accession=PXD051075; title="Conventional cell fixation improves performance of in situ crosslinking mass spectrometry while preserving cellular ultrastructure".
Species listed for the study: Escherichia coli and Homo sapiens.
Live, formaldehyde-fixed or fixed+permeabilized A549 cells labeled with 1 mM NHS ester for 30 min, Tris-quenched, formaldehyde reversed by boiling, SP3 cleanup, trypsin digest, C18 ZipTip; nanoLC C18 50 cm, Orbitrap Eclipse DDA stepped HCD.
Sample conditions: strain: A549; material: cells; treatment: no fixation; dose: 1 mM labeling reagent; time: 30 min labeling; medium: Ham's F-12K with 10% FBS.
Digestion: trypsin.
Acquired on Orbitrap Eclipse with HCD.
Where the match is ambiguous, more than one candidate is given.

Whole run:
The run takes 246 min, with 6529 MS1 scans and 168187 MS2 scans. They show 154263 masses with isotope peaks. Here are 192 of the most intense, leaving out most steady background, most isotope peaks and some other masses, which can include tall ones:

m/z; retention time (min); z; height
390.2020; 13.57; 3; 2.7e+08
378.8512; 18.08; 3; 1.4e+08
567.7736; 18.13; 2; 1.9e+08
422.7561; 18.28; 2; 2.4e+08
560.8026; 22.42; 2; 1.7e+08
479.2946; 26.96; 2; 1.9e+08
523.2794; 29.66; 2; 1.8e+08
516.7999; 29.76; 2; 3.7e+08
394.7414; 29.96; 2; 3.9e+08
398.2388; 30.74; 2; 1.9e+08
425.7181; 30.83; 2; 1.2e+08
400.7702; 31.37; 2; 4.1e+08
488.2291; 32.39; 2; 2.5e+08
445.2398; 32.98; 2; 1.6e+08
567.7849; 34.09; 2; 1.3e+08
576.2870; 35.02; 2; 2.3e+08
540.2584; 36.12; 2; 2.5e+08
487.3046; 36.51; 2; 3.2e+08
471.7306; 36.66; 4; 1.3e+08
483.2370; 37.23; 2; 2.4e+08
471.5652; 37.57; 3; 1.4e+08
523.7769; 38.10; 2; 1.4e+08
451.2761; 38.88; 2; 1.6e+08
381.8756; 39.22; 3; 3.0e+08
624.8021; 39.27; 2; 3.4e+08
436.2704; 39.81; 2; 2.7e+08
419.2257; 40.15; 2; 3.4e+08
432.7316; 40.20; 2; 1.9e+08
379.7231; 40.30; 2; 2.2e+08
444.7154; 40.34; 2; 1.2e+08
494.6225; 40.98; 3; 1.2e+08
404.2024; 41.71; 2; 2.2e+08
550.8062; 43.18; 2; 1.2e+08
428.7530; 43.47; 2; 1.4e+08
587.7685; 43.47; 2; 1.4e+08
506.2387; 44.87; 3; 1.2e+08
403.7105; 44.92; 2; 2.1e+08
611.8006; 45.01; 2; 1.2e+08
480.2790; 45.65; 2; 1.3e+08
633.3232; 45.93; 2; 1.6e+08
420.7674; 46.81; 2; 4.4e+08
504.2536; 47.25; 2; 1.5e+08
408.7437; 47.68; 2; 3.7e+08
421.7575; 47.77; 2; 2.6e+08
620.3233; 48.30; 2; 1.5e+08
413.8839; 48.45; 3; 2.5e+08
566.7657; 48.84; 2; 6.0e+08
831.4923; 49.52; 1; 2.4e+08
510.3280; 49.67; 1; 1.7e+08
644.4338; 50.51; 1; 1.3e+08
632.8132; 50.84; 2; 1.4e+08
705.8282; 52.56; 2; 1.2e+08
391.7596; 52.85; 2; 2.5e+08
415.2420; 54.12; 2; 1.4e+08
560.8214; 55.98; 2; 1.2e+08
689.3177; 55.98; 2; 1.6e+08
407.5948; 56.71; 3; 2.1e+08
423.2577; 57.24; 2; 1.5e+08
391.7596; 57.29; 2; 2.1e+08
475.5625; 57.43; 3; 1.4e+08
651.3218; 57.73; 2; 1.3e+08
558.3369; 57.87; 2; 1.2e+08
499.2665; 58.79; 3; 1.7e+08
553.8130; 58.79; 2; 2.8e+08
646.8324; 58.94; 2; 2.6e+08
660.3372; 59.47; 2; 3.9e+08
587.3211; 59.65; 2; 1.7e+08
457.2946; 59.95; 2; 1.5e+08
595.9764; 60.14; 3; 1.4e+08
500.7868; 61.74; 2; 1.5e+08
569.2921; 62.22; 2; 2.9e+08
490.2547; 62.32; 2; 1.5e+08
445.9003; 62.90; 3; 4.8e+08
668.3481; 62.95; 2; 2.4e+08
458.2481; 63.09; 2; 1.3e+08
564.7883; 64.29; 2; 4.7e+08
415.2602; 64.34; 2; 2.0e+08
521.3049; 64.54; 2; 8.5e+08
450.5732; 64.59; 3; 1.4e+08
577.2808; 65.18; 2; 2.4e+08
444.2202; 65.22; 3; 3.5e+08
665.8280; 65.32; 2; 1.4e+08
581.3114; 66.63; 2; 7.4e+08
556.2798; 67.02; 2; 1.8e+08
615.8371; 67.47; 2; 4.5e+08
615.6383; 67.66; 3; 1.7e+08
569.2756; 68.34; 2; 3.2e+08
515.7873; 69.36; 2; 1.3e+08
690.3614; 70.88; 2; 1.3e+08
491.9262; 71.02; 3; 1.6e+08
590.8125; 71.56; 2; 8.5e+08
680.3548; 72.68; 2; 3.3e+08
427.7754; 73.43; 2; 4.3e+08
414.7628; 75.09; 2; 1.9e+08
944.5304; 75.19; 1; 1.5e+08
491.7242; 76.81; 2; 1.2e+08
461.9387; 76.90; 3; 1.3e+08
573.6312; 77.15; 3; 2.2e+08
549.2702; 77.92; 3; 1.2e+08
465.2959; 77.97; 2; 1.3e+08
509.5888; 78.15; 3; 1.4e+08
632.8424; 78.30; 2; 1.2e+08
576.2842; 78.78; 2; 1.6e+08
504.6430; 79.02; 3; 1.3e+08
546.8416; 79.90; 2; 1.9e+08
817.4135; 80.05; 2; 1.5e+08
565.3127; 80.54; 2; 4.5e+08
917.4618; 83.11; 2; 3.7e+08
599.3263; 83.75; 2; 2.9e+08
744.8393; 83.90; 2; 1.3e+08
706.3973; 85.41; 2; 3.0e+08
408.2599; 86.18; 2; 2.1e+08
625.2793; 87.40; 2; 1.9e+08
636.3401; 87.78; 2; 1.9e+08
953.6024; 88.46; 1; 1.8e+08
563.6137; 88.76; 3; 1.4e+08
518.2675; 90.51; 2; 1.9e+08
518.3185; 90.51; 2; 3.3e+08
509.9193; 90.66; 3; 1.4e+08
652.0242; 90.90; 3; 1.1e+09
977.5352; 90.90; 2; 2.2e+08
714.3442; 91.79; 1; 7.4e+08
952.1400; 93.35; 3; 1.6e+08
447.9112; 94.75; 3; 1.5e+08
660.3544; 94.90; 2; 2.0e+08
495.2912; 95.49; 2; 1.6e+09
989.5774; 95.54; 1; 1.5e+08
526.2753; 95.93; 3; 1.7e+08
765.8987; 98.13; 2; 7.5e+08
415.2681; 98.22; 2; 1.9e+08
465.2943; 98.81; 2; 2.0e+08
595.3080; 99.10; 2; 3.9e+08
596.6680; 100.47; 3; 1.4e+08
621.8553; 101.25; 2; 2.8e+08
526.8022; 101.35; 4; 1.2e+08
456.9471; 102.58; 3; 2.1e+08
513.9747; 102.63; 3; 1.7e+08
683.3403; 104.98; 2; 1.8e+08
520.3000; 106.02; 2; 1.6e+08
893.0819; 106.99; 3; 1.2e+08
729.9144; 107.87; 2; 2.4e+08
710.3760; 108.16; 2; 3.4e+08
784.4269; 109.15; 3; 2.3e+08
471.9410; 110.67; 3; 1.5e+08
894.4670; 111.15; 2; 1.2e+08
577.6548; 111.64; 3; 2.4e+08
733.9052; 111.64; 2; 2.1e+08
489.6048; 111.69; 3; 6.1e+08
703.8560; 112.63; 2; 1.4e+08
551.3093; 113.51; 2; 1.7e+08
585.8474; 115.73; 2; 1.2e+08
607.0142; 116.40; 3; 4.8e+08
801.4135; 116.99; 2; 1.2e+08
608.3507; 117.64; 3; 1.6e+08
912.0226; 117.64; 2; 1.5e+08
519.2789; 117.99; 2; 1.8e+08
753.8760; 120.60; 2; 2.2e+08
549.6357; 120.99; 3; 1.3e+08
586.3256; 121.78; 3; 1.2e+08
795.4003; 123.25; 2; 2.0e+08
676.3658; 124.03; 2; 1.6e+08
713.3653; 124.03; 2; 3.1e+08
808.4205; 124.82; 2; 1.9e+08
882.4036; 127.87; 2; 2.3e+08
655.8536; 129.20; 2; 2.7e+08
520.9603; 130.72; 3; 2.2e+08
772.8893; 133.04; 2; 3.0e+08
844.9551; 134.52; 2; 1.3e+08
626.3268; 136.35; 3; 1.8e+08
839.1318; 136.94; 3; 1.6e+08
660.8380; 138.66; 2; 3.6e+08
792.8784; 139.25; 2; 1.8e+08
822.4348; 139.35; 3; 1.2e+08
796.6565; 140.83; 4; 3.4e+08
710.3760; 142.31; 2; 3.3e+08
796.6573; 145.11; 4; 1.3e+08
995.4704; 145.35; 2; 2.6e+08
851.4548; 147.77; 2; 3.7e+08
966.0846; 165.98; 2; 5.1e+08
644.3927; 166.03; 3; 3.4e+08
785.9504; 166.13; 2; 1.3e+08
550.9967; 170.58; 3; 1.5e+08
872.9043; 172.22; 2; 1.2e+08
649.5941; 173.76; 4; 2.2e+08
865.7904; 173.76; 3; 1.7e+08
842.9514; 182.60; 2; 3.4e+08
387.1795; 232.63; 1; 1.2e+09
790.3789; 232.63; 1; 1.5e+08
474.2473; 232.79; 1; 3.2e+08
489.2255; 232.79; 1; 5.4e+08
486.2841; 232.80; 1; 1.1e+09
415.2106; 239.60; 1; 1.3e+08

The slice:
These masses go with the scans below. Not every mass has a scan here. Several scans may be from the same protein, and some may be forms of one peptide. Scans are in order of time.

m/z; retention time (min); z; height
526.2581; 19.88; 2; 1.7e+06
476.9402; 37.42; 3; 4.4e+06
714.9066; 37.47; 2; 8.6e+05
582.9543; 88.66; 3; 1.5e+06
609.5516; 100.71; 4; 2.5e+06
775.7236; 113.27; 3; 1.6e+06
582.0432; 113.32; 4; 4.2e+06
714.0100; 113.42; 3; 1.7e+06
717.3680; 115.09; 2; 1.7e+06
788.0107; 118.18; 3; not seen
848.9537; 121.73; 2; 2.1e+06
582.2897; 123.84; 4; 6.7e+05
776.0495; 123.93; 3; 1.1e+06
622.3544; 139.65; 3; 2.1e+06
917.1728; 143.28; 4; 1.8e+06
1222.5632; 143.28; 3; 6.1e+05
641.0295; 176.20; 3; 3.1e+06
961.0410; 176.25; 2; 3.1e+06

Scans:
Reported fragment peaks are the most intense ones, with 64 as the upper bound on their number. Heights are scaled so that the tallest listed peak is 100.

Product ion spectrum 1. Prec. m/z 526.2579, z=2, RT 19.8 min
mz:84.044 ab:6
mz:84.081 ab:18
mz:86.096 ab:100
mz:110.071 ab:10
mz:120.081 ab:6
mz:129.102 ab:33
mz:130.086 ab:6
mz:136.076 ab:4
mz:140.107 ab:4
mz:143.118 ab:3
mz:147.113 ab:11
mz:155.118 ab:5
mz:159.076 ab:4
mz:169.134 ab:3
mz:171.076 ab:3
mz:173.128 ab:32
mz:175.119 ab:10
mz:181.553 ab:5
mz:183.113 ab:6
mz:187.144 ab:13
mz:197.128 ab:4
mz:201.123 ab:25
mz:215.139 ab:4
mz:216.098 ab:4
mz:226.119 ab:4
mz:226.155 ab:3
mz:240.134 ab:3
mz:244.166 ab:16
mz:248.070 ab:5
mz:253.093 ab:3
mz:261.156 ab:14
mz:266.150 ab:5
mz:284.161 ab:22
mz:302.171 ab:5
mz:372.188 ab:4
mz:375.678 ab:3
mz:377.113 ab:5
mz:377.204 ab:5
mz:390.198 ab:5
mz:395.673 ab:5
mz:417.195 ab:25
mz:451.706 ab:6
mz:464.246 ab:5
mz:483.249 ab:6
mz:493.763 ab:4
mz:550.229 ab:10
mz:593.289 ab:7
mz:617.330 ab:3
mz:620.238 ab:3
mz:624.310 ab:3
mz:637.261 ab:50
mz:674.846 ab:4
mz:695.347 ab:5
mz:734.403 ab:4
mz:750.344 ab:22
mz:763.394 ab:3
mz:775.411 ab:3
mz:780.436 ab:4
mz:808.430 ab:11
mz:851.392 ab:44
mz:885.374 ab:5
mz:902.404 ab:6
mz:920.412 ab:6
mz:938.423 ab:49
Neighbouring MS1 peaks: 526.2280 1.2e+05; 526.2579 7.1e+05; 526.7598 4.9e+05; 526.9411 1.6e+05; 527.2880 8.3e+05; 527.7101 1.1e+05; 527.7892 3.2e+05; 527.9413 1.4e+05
ID: ISTLSC(+57.02)ENK, probability 0.99
Peak annotations:
ion	m/z
y1	147.113
y2	261.156
y3	390.198
y4	550.229
y5	637.261
y6	750.344
y6++	375.678
y7	851.392
y8	938.423
b2	201.123
b3	302.171
y1-H2O	129.102
y1-NH3	130.086
y3-H2O	372.188
y5-NH3	620.238
y7-H2O++	417.195
y8-H2O	920.412
b2-H2O	183.113
b3-H2O	284.161
a2	173.128
TL-CO internal	187.144
TL-H2O internal	197.128
TL internal	215.139
SC(+57.02) internal	248.070
SC(+57.02)E internal	377.113
imm E-H2O	84.044
imm K-NH3	84.081
imm L/I	86.096

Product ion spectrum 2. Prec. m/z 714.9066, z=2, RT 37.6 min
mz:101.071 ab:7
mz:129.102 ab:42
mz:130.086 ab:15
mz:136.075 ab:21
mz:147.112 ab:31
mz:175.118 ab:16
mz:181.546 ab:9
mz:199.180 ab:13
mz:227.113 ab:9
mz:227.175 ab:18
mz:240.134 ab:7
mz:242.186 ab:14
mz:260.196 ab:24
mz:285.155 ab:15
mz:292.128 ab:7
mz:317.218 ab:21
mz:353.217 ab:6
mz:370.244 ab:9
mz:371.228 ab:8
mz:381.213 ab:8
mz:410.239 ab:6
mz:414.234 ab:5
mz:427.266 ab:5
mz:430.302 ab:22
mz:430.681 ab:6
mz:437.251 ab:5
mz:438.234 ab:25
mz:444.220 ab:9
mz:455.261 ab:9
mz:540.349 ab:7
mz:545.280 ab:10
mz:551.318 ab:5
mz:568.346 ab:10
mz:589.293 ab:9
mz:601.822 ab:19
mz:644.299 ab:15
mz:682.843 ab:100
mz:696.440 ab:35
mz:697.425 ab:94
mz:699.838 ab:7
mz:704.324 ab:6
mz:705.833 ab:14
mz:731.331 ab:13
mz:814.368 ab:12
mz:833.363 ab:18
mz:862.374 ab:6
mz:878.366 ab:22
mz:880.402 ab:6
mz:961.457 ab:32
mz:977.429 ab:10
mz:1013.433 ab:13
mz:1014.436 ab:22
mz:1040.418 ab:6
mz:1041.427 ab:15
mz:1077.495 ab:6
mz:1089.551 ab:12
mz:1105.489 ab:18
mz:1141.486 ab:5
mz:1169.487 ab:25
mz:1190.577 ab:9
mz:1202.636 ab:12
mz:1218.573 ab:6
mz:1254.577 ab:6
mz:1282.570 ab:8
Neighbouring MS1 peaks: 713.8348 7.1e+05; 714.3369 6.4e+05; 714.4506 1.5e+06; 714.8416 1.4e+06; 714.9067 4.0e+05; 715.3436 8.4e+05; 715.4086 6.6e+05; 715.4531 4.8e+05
ID: LILKKEDELGDR, probability 0.99
Peak annotations:
ion	m/z
y1	175.118
y5	589.293
y6	704.324
y7	833.363
y8	961.457
y9	1089.551
y9++	545.280
y10	1202.636
y10++	601.822
b2	227.175
a2	199.180
Looks chimeric with: SRAEAESM(+15.99)YQIK (2+), giving y1 147.112, y2 260.196, b4 444.220, y4 551.318, b6 644.299, b7 731.331, b8 878.366, b9 1041.427, b10 1169.487, b11 1282.570

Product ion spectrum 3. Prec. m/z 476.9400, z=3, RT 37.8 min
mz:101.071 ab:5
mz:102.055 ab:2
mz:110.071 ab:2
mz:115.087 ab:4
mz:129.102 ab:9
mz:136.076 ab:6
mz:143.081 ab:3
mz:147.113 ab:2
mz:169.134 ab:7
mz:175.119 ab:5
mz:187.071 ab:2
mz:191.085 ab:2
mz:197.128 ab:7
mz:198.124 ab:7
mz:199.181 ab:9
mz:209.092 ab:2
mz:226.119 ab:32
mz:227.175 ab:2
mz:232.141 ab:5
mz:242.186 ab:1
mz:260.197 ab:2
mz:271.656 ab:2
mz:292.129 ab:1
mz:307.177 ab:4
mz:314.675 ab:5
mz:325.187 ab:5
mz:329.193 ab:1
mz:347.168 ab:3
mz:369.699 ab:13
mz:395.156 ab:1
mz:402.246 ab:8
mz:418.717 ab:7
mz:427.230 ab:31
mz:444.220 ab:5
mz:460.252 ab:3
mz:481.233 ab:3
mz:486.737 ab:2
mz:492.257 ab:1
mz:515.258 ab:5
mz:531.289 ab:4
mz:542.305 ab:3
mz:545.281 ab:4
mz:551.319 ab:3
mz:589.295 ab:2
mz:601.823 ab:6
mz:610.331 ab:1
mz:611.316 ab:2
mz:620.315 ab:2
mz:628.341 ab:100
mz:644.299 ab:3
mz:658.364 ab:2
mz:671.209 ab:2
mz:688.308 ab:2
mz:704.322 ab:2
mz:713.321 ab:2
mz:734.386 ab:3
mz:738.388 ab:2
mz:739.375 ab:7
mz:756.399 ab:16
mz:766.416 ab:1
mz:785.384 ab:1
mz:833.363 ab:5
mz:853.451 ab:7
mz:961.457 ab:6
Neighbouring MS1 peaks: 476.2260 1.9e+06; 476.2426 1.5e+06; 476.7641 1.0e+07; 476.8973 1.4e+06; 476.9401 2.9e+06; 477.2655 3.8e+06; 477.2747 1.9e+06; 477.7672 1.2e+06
The same neutral mass as scan 2, in a different charge state and at about the same time. Recurring here: scan 2's b2, y1, y5, y6, y7, y8, y9++ and y10++.
ID: LILKKEDELGDR, probability 0.90
Peak annotations:
ion	m/z
y1	175.119
y3	347.168
y4	460.252
y5	589.295
y6	704.322
y7	833.363
y8	961.457
y8++	481.233
y9++	545.281
y10++	601.823
y11++	658.364
b2	227.175
a2	199.181
imm E	102.055
Looks chimeric with: VPQPEGLGR (2+), giving b2 197.128, y2 232.141, b3 325.187, y4 402.246, y5 531.289, y6 628.341, y7 756.399, y8 853.451

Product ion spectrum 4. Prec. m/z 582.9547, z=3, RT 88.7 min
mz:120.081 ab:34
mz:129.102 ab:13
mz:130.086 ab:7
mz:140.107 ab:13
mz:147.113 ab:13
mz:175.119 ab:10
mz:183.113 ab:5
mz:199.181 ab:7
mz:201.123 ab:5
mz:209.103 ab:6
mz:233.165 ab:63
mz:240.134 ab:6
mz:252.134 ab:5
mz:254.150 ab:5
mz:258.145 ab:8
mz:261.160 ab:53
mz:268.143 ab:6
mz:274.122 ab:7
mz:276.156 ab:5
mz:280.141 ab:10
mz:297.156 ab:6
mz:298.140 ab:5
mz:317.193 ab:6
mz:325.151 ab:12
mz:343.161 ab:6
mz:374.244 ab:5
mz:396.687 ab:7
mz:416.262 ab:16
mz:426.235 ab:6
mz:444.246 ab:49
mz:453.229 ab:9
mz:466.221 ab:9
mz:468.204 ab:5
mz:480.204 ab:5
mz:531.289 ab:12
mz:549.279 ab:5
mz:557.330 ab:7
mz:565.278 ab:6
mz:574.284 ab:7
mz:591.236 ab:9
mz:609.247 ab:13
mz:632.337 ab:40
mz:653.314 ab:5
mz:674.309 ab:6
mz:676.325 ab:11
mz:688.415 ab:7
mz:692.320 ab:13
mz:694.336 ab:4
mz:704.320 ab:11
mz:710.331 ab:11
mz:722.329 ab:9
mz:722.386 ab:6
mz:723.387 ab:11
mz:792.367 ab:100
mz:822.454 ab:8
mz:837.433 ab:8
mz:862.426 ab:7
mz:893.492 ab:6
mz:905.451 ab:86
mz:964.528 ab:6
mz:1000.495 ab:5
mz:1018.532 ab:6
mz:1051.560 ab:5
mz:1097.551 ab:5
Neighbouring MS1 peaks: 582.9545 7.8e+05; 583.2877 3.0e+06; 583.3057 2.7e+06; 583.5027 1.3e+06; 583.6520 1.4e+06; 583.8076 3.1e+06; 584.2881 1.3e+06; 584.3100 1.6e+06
ID: AHAWPSPYK(+56.03)DYEVK, probability 0.85
Peak annotations:
ion	m/z
y1	147.113
y5	653.314
y6	837.433
y7	1000.495
y8	1097.551
y8++	549.279
b2	209.103
b3	280.141
b4	466.221
y1-H2O	129.102
y1-NH3	130.086
b13-NH3++	792.367

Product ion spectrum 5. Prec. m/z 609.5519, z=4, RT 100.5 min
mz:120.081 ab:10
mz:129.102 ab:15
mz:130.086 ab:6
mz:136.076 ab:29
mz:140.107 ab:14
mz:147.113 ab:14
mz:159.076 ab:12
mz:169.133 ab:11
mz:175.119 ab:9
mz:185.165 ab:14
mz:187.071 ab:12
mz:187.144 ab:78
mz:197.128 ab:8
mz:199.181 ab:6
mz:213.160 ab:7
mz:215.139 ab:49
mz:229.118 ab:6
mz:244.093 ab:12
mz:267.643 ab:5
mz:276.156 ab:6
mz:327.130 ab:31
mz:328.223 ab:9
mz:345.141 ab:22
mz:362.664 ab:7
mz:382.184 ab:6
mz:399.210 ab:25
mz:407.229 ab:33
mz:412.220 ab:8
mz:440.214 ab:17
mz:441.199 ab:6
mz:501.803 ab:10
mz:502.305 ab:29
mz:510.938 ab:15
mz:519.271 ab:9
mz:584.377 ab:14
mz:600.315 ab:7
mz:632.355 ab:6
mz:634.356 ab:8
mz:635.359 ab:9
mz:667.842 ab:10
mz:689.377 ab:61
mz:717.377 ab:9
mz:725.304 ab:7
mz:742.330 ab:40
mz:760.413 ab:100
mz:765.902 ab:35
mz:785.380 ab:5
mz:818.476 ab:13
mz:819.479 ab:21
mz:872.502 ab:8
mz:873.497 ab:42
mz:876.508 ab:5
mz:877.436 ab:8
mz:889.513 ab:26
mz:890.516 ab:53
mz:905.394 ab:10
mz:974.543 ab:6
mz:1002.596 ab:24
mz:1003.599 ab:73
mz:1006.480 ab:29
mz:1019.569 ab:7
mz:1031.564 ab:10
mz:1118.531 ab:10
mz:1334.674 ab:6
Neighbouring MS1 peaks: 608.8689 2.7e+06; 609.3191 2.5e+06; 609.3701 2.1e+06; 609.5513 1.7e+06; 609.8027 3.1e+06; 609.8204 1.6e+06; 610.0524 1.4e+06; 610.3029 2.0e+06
ID: QRNPMDYPVEDAFC(+57.02)KPQLVK, probability 0.90
Peak annotations:
ion	m/z
y1	147.113
y5	584.377
y7	872.502
y8	1019.569
y11	1334.674
y11++	667.842
y12++	717.377
y13++	765.902
y13+++	510.938
b3	399.210
b6	742.330
b7	905.394
y1-H2O	129.102
y1-NH3	130.086
b3-NH3	382.184
b6-NH3	725.304
b6-H2O++	362.664
PVED internal	441.199
imm F	120.081
imm Y	136.076

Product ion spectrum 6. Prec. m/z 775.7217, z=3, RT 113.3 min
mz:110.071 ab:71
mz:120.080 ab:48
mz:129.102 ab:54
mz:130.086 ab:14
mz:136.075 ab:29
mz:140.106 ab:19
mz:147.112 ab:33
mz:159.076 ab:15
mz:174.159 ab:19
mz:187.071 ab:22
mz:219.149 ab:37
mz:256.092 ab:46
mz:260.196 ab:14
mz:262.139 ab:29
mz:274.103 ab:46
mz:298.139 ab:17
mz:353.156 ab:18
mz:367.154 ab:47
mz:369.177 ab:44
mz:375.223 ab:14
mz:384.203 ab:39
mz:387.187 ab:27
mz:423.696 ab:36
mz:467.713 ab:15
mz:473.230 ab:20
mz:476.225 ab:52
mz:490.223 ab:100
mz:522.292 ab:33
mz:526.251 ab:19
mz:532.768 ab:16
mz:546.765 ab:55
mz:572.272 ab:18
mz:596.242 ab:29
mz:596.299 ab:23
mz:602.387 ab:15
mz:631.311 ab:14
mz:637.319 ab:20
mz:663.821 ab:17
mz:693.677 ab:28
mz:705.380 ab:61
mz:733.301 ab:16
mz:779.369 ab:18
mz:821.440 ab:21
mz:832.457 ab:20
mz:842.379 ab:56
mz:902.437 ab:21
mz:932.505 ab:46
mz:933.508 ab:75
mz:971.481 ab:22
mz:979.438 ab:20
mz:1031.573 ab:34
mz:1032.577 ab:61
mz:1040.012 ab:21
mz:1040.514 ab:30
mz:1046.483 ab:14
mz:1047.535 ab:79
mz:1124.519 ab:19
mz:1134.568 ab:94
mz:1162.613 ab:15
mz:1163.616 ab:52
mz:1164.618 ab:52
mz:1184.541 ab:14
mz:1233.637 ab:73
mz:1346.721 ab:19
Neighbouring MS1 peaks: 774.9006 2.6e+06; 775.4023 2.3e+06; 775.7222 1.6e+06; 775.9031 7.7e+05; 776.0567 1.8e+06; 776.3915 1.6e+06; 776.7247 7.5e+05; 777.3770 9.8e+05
ID: FVHSENQHLVSPEALDFLDK, probability 0.99
Peak annotations:
ion	m/z
y1	147.112
y2	262.139
y3	375.223
y4	522.292
y5	637.319
y7	821.440
y9	1047.535
y10	1134.568
y11	1233.637
y12	1346.721
y17++	971.481
y18++	1040.012
y18+++	693.677
b3	384.203
b7	842.379
b8	979.438
b8++	490.223
b9++	546.765
b10++	596.299
b16++	902.437
y1-H2O	129.102
y1-NH3	130.086
b14-H2O++	779.369
a2	219.149
PEA internal	298.139
PEALD internal	526.251
imm H	110.071
imm F	120.080
y18++ isotope	1040.514
Looks chimeric with: DASLMVTNDGATILK (2+), giving b2 187.071, y2 260.196, b3 274.103, b4 387.187, y6 602.387, y9 932.505, y10 1031.573, y11 1162.613

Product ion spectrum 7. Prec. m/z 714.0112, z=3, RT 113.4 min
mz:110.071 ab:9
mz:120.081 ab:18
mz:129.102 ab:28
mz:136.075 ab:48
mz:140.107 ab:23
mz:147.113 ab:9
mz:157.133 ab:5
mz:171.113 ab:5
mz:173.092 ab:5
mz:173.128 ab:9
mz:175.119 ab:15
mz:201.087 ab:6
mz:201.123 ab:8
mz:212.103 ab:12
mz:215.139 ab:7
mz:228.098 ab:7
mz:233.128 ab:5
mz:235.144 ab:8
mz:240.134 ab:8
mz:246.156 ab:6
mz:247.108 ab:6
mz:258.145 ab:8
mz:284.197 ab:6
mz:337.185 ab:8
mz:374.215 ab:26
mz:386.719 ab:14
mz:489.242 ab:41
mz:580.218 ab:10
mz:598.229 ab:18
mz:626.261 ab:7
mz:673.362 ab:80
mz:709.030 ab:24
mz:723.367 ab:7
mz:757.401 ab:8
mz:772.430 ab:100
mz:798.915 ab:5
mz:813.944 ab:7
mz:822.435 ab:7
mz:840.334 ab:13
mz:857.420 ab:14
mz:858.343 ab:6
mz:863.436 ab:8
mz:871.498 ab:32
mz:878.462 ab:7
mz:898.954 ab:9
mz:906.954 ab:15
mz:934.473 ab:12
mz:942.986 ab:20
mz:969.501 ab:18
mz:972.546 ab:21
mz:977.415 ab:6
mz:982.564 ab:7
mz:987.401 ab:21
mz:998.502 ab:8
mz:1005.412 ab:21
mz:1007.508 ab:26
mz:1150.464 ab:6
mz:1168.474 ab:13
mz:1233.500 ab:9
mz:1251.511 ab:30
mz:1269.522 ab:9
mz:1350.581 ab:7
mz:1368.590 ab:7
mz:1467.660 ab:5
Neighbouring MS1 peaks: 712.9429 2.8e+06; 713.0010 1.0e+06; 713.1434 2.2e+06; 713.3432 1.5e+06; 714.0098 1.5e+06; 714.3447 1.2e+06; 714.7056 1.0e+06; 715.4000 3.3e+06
ID: EAMEHPYFYTVVK(+56.03)DQAR, probability 0.90
Peak annotations:
ion	m/z
y1	175.119
y2	246.156
y3	374.215
y4	489.242
y5	673.362
y5++	337.185
y6	772.430
y6++	386.719
y7	871.498
y8	972.546
y11++	723.367
b2	201.087
b5	598.229
b7	858.343
b8	1005.412
b9	1168.474
b10	1269.522
b11	1368.590
b12	1467.660
b5-H2O	580.218
b7-H2O	840.334
b8-H2O	987.401
b9-H2O	1150.464
b10-H2O	1251.511
b10-H2O++	626.261
b11-H2O	1350.581
a2	173.092
a8	977.415
TV-CO internal	173.128
TV internal	201.123
VK(+56.03) internal	284.197
imm H	110.071
imm F	120.081
imm Y	136.075

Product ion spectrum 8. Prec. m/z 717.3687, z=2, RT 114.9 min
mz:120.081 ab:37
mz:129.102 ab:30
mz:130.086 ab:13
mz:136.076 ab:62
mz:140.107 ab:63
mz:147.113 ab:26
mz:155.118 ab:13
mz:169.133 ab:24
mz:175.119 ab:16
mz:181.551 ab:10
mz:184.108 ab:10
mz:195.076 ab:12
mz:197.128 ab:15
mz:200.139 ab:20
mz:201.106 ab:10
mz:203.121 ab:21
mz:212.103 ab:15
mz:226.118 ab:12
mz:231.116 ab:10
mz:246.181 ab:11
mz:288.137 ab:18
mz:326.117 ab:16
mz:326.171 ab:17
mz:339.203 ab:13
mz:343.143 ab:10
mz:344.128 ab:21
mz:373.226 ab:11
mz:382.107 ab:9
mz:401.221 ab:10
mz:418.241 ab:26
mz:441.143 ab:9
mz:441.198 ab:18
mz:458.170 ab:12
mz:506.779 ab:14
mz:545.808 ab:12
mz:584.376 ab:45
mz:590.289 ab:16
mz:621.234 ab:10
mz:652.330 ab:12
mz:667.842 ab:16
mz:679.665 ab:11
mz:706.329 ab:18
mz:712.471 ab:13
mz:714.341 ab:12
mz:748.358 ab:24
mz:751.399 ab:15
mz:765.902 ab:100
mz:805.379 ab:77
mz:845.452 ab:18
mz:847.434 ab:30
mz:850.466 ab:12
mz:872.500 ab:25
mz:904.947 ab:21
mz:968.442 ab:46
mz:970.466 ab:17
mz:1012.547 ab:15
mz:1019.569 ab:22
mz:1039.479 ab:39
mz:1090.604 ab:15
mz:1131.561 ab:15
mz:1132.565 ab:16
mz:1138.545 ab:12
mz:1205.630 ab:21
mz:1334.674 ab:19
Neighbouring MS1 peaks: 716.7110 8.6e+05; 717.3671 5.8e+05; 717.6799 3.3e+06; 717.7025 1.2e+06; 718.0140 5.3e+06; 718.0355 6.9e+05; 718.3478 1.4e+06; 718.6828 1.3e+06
Compared with scan 5, this peptide measures about 1001.46 Da lighter. Shared peaks include scan 5's y1, y5, y7, y8, y11 and y11++.
ID: VEDAFC(+57.02)KPQLVK, probability 0.90
Peak annotations:
ion	m/z
y1	147.113
y2	246.181
y5	584.376
y6	712.471
y7	872.500
y8	1019.569
y9	1090.604
y9++	545.808
y10	1205.630
y11	1334.674
y11++	667.842
y1-H2O	129.102
y1-NH3	130.086
PQL internal	339.203
imm F	120.081

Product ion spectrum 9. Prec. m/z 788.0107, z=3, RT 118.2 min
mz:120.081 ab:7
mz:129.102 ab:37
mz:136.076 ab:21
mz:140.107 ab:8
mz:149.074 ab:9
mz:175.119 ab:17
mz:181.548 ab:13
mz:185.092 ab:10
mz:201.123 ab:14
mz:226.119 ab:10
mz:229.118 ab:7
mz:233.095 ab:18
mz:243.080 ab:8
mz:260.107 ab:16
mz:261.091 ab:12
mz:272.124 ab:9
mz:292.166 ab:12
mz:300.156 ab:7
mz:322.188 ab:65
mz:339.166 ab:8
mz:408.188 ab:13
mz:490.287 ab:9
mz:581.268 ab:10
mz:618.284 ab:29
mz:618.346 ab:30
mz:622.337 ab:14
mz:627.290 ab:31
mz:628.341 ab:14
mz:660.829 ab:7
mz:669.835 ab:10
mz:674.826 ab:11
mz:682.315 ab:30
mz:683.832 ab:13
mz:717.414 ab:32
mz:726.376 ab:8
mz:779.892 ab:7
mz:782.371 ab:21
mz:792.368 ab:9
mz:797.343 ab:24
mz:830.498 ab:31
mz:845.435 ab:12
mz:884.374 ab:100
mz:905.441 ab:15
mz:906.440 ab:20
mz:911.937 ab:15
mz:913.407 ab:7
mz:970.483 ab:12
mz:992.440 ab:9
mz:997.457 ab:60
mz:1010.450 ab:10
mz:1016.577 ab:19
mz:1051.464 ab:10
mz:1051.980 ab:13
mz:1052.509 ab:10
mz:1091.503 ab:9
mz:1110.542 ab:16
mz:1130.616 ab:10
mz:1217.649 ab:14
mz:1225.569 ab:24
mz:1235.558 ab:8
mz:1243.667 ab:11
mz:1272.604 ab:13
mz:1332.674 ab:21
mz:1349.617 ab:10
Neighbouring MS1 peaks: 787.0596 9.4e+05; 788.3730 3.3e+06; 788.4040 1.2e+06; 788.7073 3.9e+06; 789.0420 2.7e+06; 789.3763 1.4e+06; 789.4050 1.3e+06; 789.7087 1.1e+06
ID: MQFESSSYEGYFLAC(+57.02)EKER with an M+1 precursor, probability 0.90
Peak annotations:
ion	m/z
y1	175.119
y6	792.368
y10	1272.604
y15++	913.407
y17++	1051.464
b2	260.107
b2-NH3	243.080
imm F	120.081
imm Y	136.076

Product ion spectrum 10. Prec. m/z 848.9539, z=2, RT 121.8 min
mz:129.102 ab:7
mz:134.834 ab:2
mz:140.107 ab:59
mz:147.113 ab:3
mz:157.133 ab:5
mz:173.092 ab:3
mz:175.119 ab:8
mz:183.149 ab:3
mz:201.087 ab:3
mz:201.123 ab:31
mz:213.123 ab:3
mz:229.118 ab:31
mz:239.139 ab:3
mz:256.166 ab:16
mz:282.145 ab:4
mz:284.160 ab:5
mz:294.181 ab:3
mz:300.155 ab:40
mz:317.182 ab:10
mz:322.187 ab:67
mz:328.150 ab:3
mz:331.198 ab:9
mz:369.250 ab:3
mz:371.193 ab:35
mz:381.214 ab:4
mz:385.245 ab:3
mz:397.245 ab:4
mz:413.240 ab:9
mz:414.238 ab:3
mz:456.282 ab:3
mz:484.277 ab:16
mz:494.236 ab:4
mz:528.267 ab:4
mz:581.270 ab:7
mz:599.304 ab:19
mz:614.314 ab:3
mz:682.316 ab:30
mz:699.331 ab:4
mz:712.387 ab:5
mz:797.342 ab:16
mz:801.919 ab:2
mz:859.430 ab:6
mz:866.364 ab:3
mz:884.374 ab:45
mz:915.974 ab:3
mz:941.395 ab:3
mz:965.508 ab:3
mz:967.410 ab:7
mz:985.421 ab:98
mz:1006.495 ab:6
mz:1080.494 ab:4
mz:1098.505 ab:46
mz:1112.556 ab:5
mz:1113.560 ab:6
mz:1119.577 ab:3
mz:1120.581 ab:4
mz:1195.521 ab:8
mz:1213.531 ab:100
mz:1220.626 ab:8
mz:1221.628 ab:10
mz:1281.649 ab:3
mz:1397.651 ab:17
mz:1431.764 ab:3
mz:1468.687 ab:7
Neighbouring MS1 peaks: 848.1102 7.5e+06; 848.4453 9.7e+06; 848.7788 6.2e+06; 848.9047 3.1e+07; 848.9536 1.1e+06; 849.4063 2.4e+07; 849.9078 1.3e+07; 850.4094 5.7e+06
ID: ISTLSC(+57.02)ENK(+56.03)IISFK with an M+1 precursor, probability 0.40
Peak annotations:
ion	m/z
y1	147.113
y2	294.181
y3	381.214
y10	1281.649
b2	201.123
y1-H2O	129.102
b3-H2O	284.160
b4-H2O	397.245
b5-H2O	484.277

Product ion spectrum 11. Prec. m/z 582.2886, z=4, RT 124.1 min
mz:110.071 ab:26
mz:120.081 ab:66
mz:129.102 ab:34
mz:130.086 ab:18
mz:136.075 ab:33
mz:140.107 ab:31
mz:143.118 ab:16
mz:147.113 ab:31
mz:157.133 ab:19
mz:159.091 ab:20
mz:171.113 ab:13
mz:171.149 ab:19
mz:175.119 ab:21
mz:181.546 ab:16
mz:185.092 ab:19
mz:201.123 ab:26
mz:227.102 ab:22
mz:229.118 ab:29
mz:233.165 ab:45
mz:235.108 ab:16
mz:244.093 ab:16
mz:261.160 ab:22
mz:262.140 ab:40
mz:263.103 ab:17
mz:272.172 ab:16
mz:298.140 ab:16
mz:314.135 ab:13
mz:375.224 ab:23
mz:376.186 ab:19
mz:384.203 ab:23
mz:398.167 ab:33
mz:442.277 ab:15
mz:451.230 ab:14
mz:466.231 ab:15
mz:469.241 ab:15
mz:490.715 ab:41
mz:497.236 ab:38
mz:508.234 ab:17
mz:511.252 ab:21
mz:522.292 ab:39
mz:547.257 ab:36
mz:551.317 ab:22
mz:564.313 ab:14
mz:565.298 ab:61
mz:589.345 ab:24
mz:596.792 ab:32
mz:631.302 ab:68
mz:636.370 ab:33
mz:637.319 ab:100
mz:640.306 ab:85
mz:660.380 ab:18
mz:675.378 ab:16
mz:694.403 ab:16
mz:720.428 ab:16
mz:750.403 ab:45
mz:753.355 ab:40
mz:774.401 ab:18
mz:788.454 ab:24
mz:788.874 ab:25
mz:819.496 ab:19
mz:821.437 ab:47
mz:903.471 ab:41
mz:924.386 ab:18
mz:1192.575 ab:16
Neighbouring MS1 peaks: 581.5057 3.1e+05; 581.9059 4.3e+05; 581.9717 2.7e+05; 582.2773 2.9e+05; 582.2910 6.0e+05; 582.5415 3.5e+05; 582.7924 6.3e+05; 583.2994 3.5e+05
Against scan 6, the neutral mass is about 0.98 Da heavier. Recurring here: scan 6's b3, y1, y2, y3, y4, y5 and y7. Shifted by that mass, divided by the ion's charge: that scan's b8++ to 490.715, b9++ to 547.257, b10++ to 596.792.
ID: FVHSEN(+0.98)QHLVSPEALDFLDK, probability 0.85; FVHSENQ(+0.98)HLVSPEALDFLDK, probability 0.05
Peak annotations under the best match:
ion	m/z
y1	147.113
y2	262.140
y3	375.224
y4	522.292
y5	637.319
y6	750.403
y7	821.437
b3	384.203
b8++	490.715
b9++	547.257
b10	1192.575
b10++	596.792
b11++	640.306
b13++	753.355
b14++	788.874
y1-H2O	129.102
y1-NH3	130.086
b11-H2O++	631.302
SP internal	185.092
LD-CO internal	201.123
PE internal	227.102
LD internal	229.118
FL-CO internal	233.165
DF-CO internal	235.108
N(+0.98)Q internal	244.093
FL internal	261.160
DF internal	263.103
PEA internal	298.140
SPE internal	314.135
LDF internal	376.186
imm H	110.071
imm F	120.081

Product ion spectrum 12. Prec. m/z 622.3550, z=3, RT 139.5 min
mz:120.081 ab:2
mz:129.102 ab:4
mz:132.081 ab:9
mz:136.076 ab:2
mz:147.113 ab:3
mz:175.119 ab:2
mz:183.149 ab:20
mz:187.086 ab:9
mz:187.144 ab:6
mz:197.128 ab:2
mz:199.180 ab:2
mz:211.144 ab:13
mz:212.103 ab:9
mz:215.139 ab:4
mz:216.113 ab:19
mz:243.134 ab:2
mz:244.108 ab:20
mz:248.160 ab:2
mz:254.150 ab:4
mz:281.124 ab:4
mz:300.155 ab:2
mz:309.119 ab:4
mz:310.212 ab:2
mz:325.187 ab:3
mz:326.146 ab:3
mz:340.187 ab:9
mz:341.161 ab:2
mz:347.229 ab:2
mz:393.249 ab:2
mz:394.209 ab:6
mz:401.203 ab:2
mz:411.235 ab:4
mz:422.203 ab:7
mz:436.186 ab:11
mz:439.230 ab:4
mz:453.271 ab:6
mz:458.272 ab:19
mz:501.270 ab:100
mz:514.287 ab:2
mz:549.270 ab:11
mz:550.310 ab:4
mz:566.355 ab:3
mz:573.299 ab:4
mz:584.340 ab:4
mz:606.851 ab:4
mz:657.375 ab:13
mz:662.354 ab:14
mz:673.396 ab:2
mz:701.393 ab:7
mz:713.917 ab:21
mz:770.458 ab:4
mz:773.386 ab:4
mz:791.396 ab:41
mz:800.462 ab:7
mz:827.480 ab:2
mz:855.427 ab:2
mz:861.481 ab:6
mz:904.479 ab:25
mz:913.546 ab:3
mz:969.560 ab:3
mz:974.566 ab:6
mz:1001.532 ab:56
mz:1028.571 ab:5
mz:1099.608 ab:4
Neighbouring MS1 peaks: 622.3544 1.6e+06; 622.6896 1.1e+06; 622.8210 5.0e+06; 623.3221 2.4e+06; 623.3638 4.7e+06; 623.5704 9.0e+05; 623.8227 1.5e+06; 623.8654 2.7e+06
ID: GGPNIITLADIVKDPVSR, probability 0.99
Peak annotations:
ion	m/z
y1	175.119
y4	458.272
y5	573.299
y6	701.393
y7	800.462
y8	913.546
y9	1028.571
y10	1099.608
y10++	550.310
y11++	606.851
y12++	657.375
y13++	713.917
y14++	770.458
y15++	827.480
y16+++	584.340
b3	212.103
b4	326.146
b5	439.230
b4-NH3	309.119
b5-NH3	422.203
a5	411.235
LAD internal	300.155
PNI internal	325.187
TLAD internal	401.203
Looks chimeric with: GWPLELIC(+57.02)EK (2+), giving y1 147.113, b2 244.108, b3 341.161, y3 436.186, y4 549.270, y5 662.354, y6 791.396, y7 904.479, y8 1001.532

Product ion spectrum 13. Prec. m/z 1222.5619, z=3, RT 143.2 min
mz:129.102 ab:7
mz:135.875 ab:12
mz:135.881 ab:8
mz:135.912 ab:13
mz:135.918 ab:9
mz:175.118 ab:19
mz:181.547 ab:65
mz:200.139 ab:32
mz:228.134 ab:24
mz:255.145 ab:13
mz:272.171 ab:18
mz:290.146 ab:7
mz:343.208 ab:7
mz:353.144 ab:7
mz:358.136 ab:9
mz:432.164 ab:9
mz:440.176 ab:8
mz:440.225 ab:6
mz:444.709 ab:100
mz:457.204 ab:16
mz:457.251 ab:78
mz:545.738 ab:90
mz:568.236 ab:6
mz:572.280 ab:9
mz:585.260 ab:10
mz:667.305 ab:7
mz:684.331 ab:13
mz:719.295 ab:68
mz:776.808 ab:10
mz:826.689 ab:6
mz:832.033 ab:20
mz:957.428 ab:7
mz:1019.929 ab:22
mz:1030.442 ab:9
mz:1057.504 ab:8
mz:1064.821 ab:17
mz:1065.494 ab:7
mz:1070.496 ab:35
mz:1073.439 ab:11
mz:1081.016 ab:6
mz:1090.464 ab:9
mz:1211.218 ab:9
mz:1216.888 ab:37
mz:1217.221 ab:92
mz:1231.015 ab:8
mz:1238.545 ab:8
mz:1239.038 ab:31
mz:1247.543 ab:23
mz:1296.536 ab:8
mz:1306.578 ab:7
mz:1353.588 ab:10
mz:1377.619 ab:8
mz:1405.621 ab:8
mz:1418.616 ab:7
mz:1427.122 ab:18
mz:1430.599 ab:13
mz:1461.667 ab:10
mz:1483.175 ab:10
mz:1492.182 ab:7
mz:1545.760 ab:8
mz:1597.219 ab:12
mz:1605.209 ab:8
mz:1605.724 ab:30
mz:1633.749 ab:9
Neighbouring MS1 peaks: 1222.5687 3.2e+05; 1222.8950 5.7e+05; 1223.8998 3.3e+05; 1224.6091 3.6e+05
ID: NLNDQVLFIDQGNRPLFEDMTDSDC(+57.02)RDNAPR, probability 0.99
Peak annotations:
ion	m/z
y1	175.118
y2	272.171
y3	343.208
y4	457.251
y5	572.280
y7++	444.709
y9	1090.464
y9++	545.738
y12++	719.295
y13++	776.808
y17++	1019.929
y21++	1247.543
b2	228.134
b4	457.204
b5	585.260
b6	684.331
b27++	1605.209
y2-NH3	255.145
y4-NH3	440.225
y9-NH3	1073.439
y21-H2O++	1238.545
y21-NH3++	1239.038
y22-NH3++	1296.536
y25-NH3++	1483.175
b4-NH3	440.176
b5-NH3	568.236
b6-NH3	667.305
a2	200.139
prec-NH3+++	1216.888
NDQ internal	358.136
DC(+57.02)R internal	432.164
prec-NH3+++ isotope	1217.221
b27++ isotope	1605.724

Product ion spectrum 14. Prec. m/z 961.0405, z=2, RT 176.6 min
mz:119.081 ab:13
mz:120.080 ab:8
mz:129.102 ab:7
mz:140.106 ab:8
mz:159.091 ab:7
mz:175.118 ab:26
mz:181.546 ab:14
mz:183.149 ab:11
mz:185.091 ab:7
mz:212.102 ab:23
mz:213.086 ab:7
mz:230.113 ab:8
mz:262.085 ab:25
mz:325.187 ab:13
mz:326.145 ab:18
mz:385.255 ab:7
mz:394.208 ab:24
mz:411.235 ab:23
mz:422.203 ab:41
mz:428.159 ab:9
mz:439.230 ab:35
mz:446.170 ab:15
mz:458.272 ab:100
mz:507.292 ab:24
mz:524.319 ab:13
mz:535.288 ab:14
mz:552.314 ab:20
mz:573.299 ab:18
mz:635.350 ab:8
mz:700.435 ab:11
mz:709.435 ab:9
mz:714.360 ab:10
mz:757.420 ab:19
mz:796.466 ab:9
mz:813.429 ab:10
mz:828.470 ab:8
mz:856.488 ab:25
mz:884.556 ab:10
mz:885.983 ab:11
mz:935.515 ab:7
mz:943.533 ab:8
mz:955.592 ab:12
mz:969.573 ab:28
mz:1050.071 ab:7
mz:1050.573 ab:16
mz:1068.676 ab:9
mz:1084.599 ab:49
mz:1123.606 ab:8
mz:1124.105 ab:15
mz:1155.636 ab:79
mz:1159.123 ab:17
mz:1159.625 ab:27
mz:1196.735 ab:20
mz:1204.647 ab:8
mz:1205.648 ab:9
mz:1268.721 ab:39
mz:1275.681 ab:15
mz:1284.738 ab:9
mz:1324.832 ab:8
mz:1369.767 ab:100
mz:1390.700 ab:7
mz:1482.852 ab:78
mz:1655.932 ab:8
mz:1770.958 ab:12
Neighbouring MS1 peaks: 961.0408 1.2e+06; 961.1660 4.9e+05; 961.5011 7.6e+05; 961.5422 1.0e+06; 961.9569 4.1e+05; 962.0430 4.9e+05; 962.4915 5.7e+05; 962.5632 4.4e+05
Compared with scan 12, the neutral mass is about 56.02 Da heavier. The peaks in common include scan 12's b3, b4, b5, y1, y4 and y5. Shifted by that mass: that scan's y6 to 757.420, y7 to 856.488, y8 to 969.573, y9 to 1084.599, y10 to 1155.636.
ID: GGPNIITLADIVK(+56.03)DPVSR, probability 0.90
Peak annotations:
ion	m/z
y1	175.118
y4	458.272
y5	573.299
y6	757.420
y7	856.488
y8	969.573
y9	1084.599
y10	1155.636
y11	1268.721
y12	1369.767
y13	1482.852
b3	212.102
b4	326.145
b5	439.230
b6	552.314
b5-NH3	422.203
b6-NH3	535.288
b7-H2O	635.350
a5	411.235
a6	524.319
DP-CO internal	185.091
DP internal	213.086
PNI internal	325.187

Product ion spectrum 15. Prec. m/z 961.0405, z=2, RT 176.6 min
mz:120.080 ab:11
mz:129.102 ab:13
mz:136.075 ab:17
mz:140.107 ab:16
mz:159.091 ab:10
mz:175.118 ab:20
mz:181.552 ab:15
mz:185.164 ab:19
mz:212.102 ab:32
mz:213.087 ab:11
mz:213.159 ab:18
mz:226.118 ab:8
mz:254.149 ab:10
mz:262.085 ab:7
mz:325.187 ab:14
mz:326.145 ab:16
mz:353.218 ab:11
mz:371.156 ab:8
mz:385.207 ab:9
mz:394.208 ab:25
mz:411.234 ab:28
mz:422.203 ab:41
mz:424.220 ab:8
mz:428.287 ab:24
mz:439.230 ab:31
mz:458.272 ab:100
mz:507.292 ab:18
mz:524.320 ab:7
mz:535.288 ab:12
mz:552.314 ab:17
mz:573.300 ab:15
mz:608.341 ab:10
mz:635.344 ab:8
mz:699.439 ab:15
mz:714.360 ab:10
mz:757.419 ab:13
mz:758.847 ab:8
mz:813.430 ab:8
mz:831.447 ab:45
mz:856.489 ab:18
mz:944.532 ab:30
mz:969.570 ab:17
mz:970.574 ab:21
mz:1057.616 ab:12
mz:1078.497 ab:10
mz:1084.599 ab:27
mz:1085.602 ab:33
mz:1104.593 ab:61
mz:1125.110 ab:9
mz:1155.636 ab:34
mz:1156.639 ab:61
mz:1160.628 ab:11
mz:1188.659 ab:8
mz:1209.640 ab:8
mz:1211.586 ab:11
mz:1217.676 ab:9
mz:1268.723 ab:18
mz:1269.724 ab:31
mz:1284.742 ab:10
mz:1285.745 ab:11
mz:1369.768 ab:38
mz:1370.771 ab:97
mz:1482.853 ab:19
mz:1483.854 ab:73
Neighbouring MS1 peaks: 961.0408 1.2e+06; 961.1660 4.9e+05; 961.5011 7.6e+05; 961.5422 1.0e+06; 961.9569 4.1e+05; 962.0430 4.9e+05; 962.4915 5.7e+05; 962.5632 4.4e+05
Same precursor as scan 14 and at about the same time. Recurring here: scan 14's y6, y7, y8, y9, y10, y11, y12 and y13.
ID: GGPNIITLADIVK(+56.03)DPVSR, probability 0.90
Peak annotations:
ion	m/z
y1	175.118
y4	458.272
y5	573.300
y6	757.419
y7	856.489
y8	969.570
y9	1084.599
y10	1155.636
y11	1268.723
y12	1369.768
y13	1482.853
b3	212.102
b4	326.145
b5	439.230
b6	552.314
b5-NH3	422.203
b6-NH3	535.288
a5	411.234
a6	524.320
PNI internal	325.187
y9 isotope	1085.602

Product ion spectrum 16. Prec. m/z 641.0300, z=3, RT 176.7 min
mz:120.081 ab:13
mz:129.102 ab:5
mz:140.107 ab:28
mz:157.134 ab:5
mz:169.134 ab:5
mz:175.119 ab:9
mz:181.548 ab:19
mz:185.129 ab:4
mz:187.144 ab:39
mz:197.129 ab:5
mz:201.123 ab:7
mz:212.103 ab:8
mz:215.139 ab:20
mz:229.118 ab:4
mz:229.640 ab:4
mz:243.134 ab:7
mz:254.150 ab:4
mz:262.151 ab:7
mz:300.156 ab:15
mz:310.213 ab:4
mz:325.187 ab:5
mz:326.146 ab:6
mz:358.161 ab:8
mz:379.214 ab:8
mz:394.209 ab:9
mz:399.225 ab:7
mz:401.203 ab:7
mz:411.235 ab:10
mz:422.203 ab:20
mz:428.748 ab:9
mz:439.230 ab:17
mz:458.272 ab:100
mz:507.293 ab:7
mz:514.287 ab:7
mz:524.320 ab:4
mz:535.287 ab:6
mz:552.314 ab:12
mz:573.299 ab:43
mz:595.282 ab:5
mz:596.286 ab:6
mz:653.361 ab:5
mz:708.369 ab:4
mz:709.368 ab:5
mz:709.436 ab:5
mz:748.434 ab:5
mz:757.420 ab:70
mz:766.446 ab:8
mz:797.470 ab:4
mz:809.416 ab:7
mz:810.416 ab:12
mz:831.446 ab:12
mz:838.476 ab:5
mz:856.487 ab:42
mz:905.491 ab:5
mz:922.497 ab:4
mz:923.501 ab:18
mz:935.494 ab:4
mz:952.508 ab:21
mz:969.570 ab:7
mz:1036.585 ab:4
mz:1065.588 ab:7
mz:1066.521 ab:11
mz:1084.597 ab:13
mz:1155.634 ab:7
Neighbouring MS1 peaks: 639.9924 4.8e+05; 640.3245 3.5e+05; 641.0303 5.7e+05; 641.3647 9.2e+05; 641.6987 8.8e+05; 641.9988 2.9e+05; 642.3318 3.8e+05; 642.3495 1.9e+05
Same neutral mass as scan 14, in a different charge state and at about the same time. Recurring here: scan 14's y1, y4, y5, y6, y7, y8, y9 and y10.
ID: GGPNIITLADIVK(+56.03)DPVSR, probability 0.90
Peak annotations:
ion	m/z
y1	175.119
y2	262.151
y4	458.272
y4++	229.640
y5	573.299
y6	757.420
y6++	379.214
y7	856.487
y7++	428.748
y8	969.570
y9	1084.597
y10	1155.634
b3	212.103
b4	326.146
b5	439.230
b6	552.314
b7	653.361
b8	766.446
b10	952.508
b11	1065.588
y7-H2O	838.476
b5-NH3	422.203
b6-NH3	535.287
b8-H2O	748.434
a5	411.235
a6	524.320
LA-CO internal	157.134
PV-CO internal	169.134
LA internal	185.129
IT-CO internal	187.144
PV internal	197.129
DI-CO internal	201.123
IT internal	215.139
DI internal	229.118
K(+56.03)D internal	300.156
PNI internal	325.187
VK(+56.03)D internal	399.225
TLAD internal	401.203

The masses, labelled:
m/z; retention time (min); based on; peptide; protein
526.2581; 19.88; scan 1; ISTLSC(+57.02)ENK; IL18
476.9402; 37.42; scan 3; LILKKEDELGDR; IL18
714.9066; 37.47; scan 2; LILKKEDELGDR; IL18
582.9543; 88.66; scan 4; AHAWPSPYK(+56.03)DYEVK; GPRC5A
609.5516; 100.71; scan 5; QRNPMDYPVEDAFC(+57.02)KPQLVK; GPRC5A
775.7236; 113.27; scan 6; FVHSENQHLVSPEALDFLDK; CSNK2A1 (or a close relative)
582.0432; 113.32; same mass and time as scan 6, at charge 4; FVHSENQHLVSPEALDFLDK; CSNK2A1 (or a close relative)
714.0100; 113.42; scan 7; EAMEHPYFYTVVK(+56.03)DQAR; CSNK2A1 (or a close relative)
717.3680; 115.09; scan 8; VEDAFC(+57.02)KPQLVK; GPRC5A
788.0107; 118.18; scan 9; MQFESSSYEGYFLAC(+57.02)EKER with an M+1 precursor; IL18
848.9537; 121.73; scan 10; ISTLSC(+57.02)ENK(+56.03)IISFK with an M+1 precursor (only a guess); IL18, if the peptide is right
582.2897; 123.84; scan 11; FVHSEN(+0.98)QHLVSPEALDFLDK (site uncertain); CSNK2A1 (or a close relative)
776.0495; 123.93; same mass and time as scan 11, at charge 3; FVHSEN(+0.98)QHLVSPEALDFLDK (site uncertain); CSNK2A1 (or a close relative)
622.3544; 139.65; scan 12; GGPNIITLADIVKDPVSR; CSNK2A1 (or a close relative)
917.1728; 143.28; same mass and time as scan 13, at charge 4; NLNDQVLFIDQGNRPLFEDMTDSDC(+57.02)RDNAPR; IL18
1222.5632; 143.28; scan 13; NLNDQVLFIDQGNRPLFEDMTDSDC(+57.02)RDNAPR; IL18
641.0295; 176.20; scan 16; GGPNIITLADIVK(+56.03)DPVSR; CSNK2A1 (or a close relative)
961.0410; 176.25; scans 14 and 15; GGPNIITLADIVK(+56.03)DPVSR; CSNK2A1 (or a close relative)

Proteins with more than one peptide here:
- Scans 1, 2, 3, 9 and 13: 4 peptides of Interleukin-18 (IL18, Q14116). These scans cover residues 50-80, 107-115, 149-167 and 172-183 of its 193 residues. Scan 10 may belong here too.
- Scans 4, 5 and 8: 3 peptides of Retinoic acid-induced protein 3 (GPRC5A, Q8NFJ5). These scans cover residues 271-290 and 340-353 of its 357 residues.
- Scans 6, 7, 11, 12, 14, 15 and 16: 3 peptides of Casein kinase II subunit alpha (CSNK2A1, P68400). These scans cover residues 90-107, 284-303 and 317-333 of its 391 residues. Each could also come from a close relative.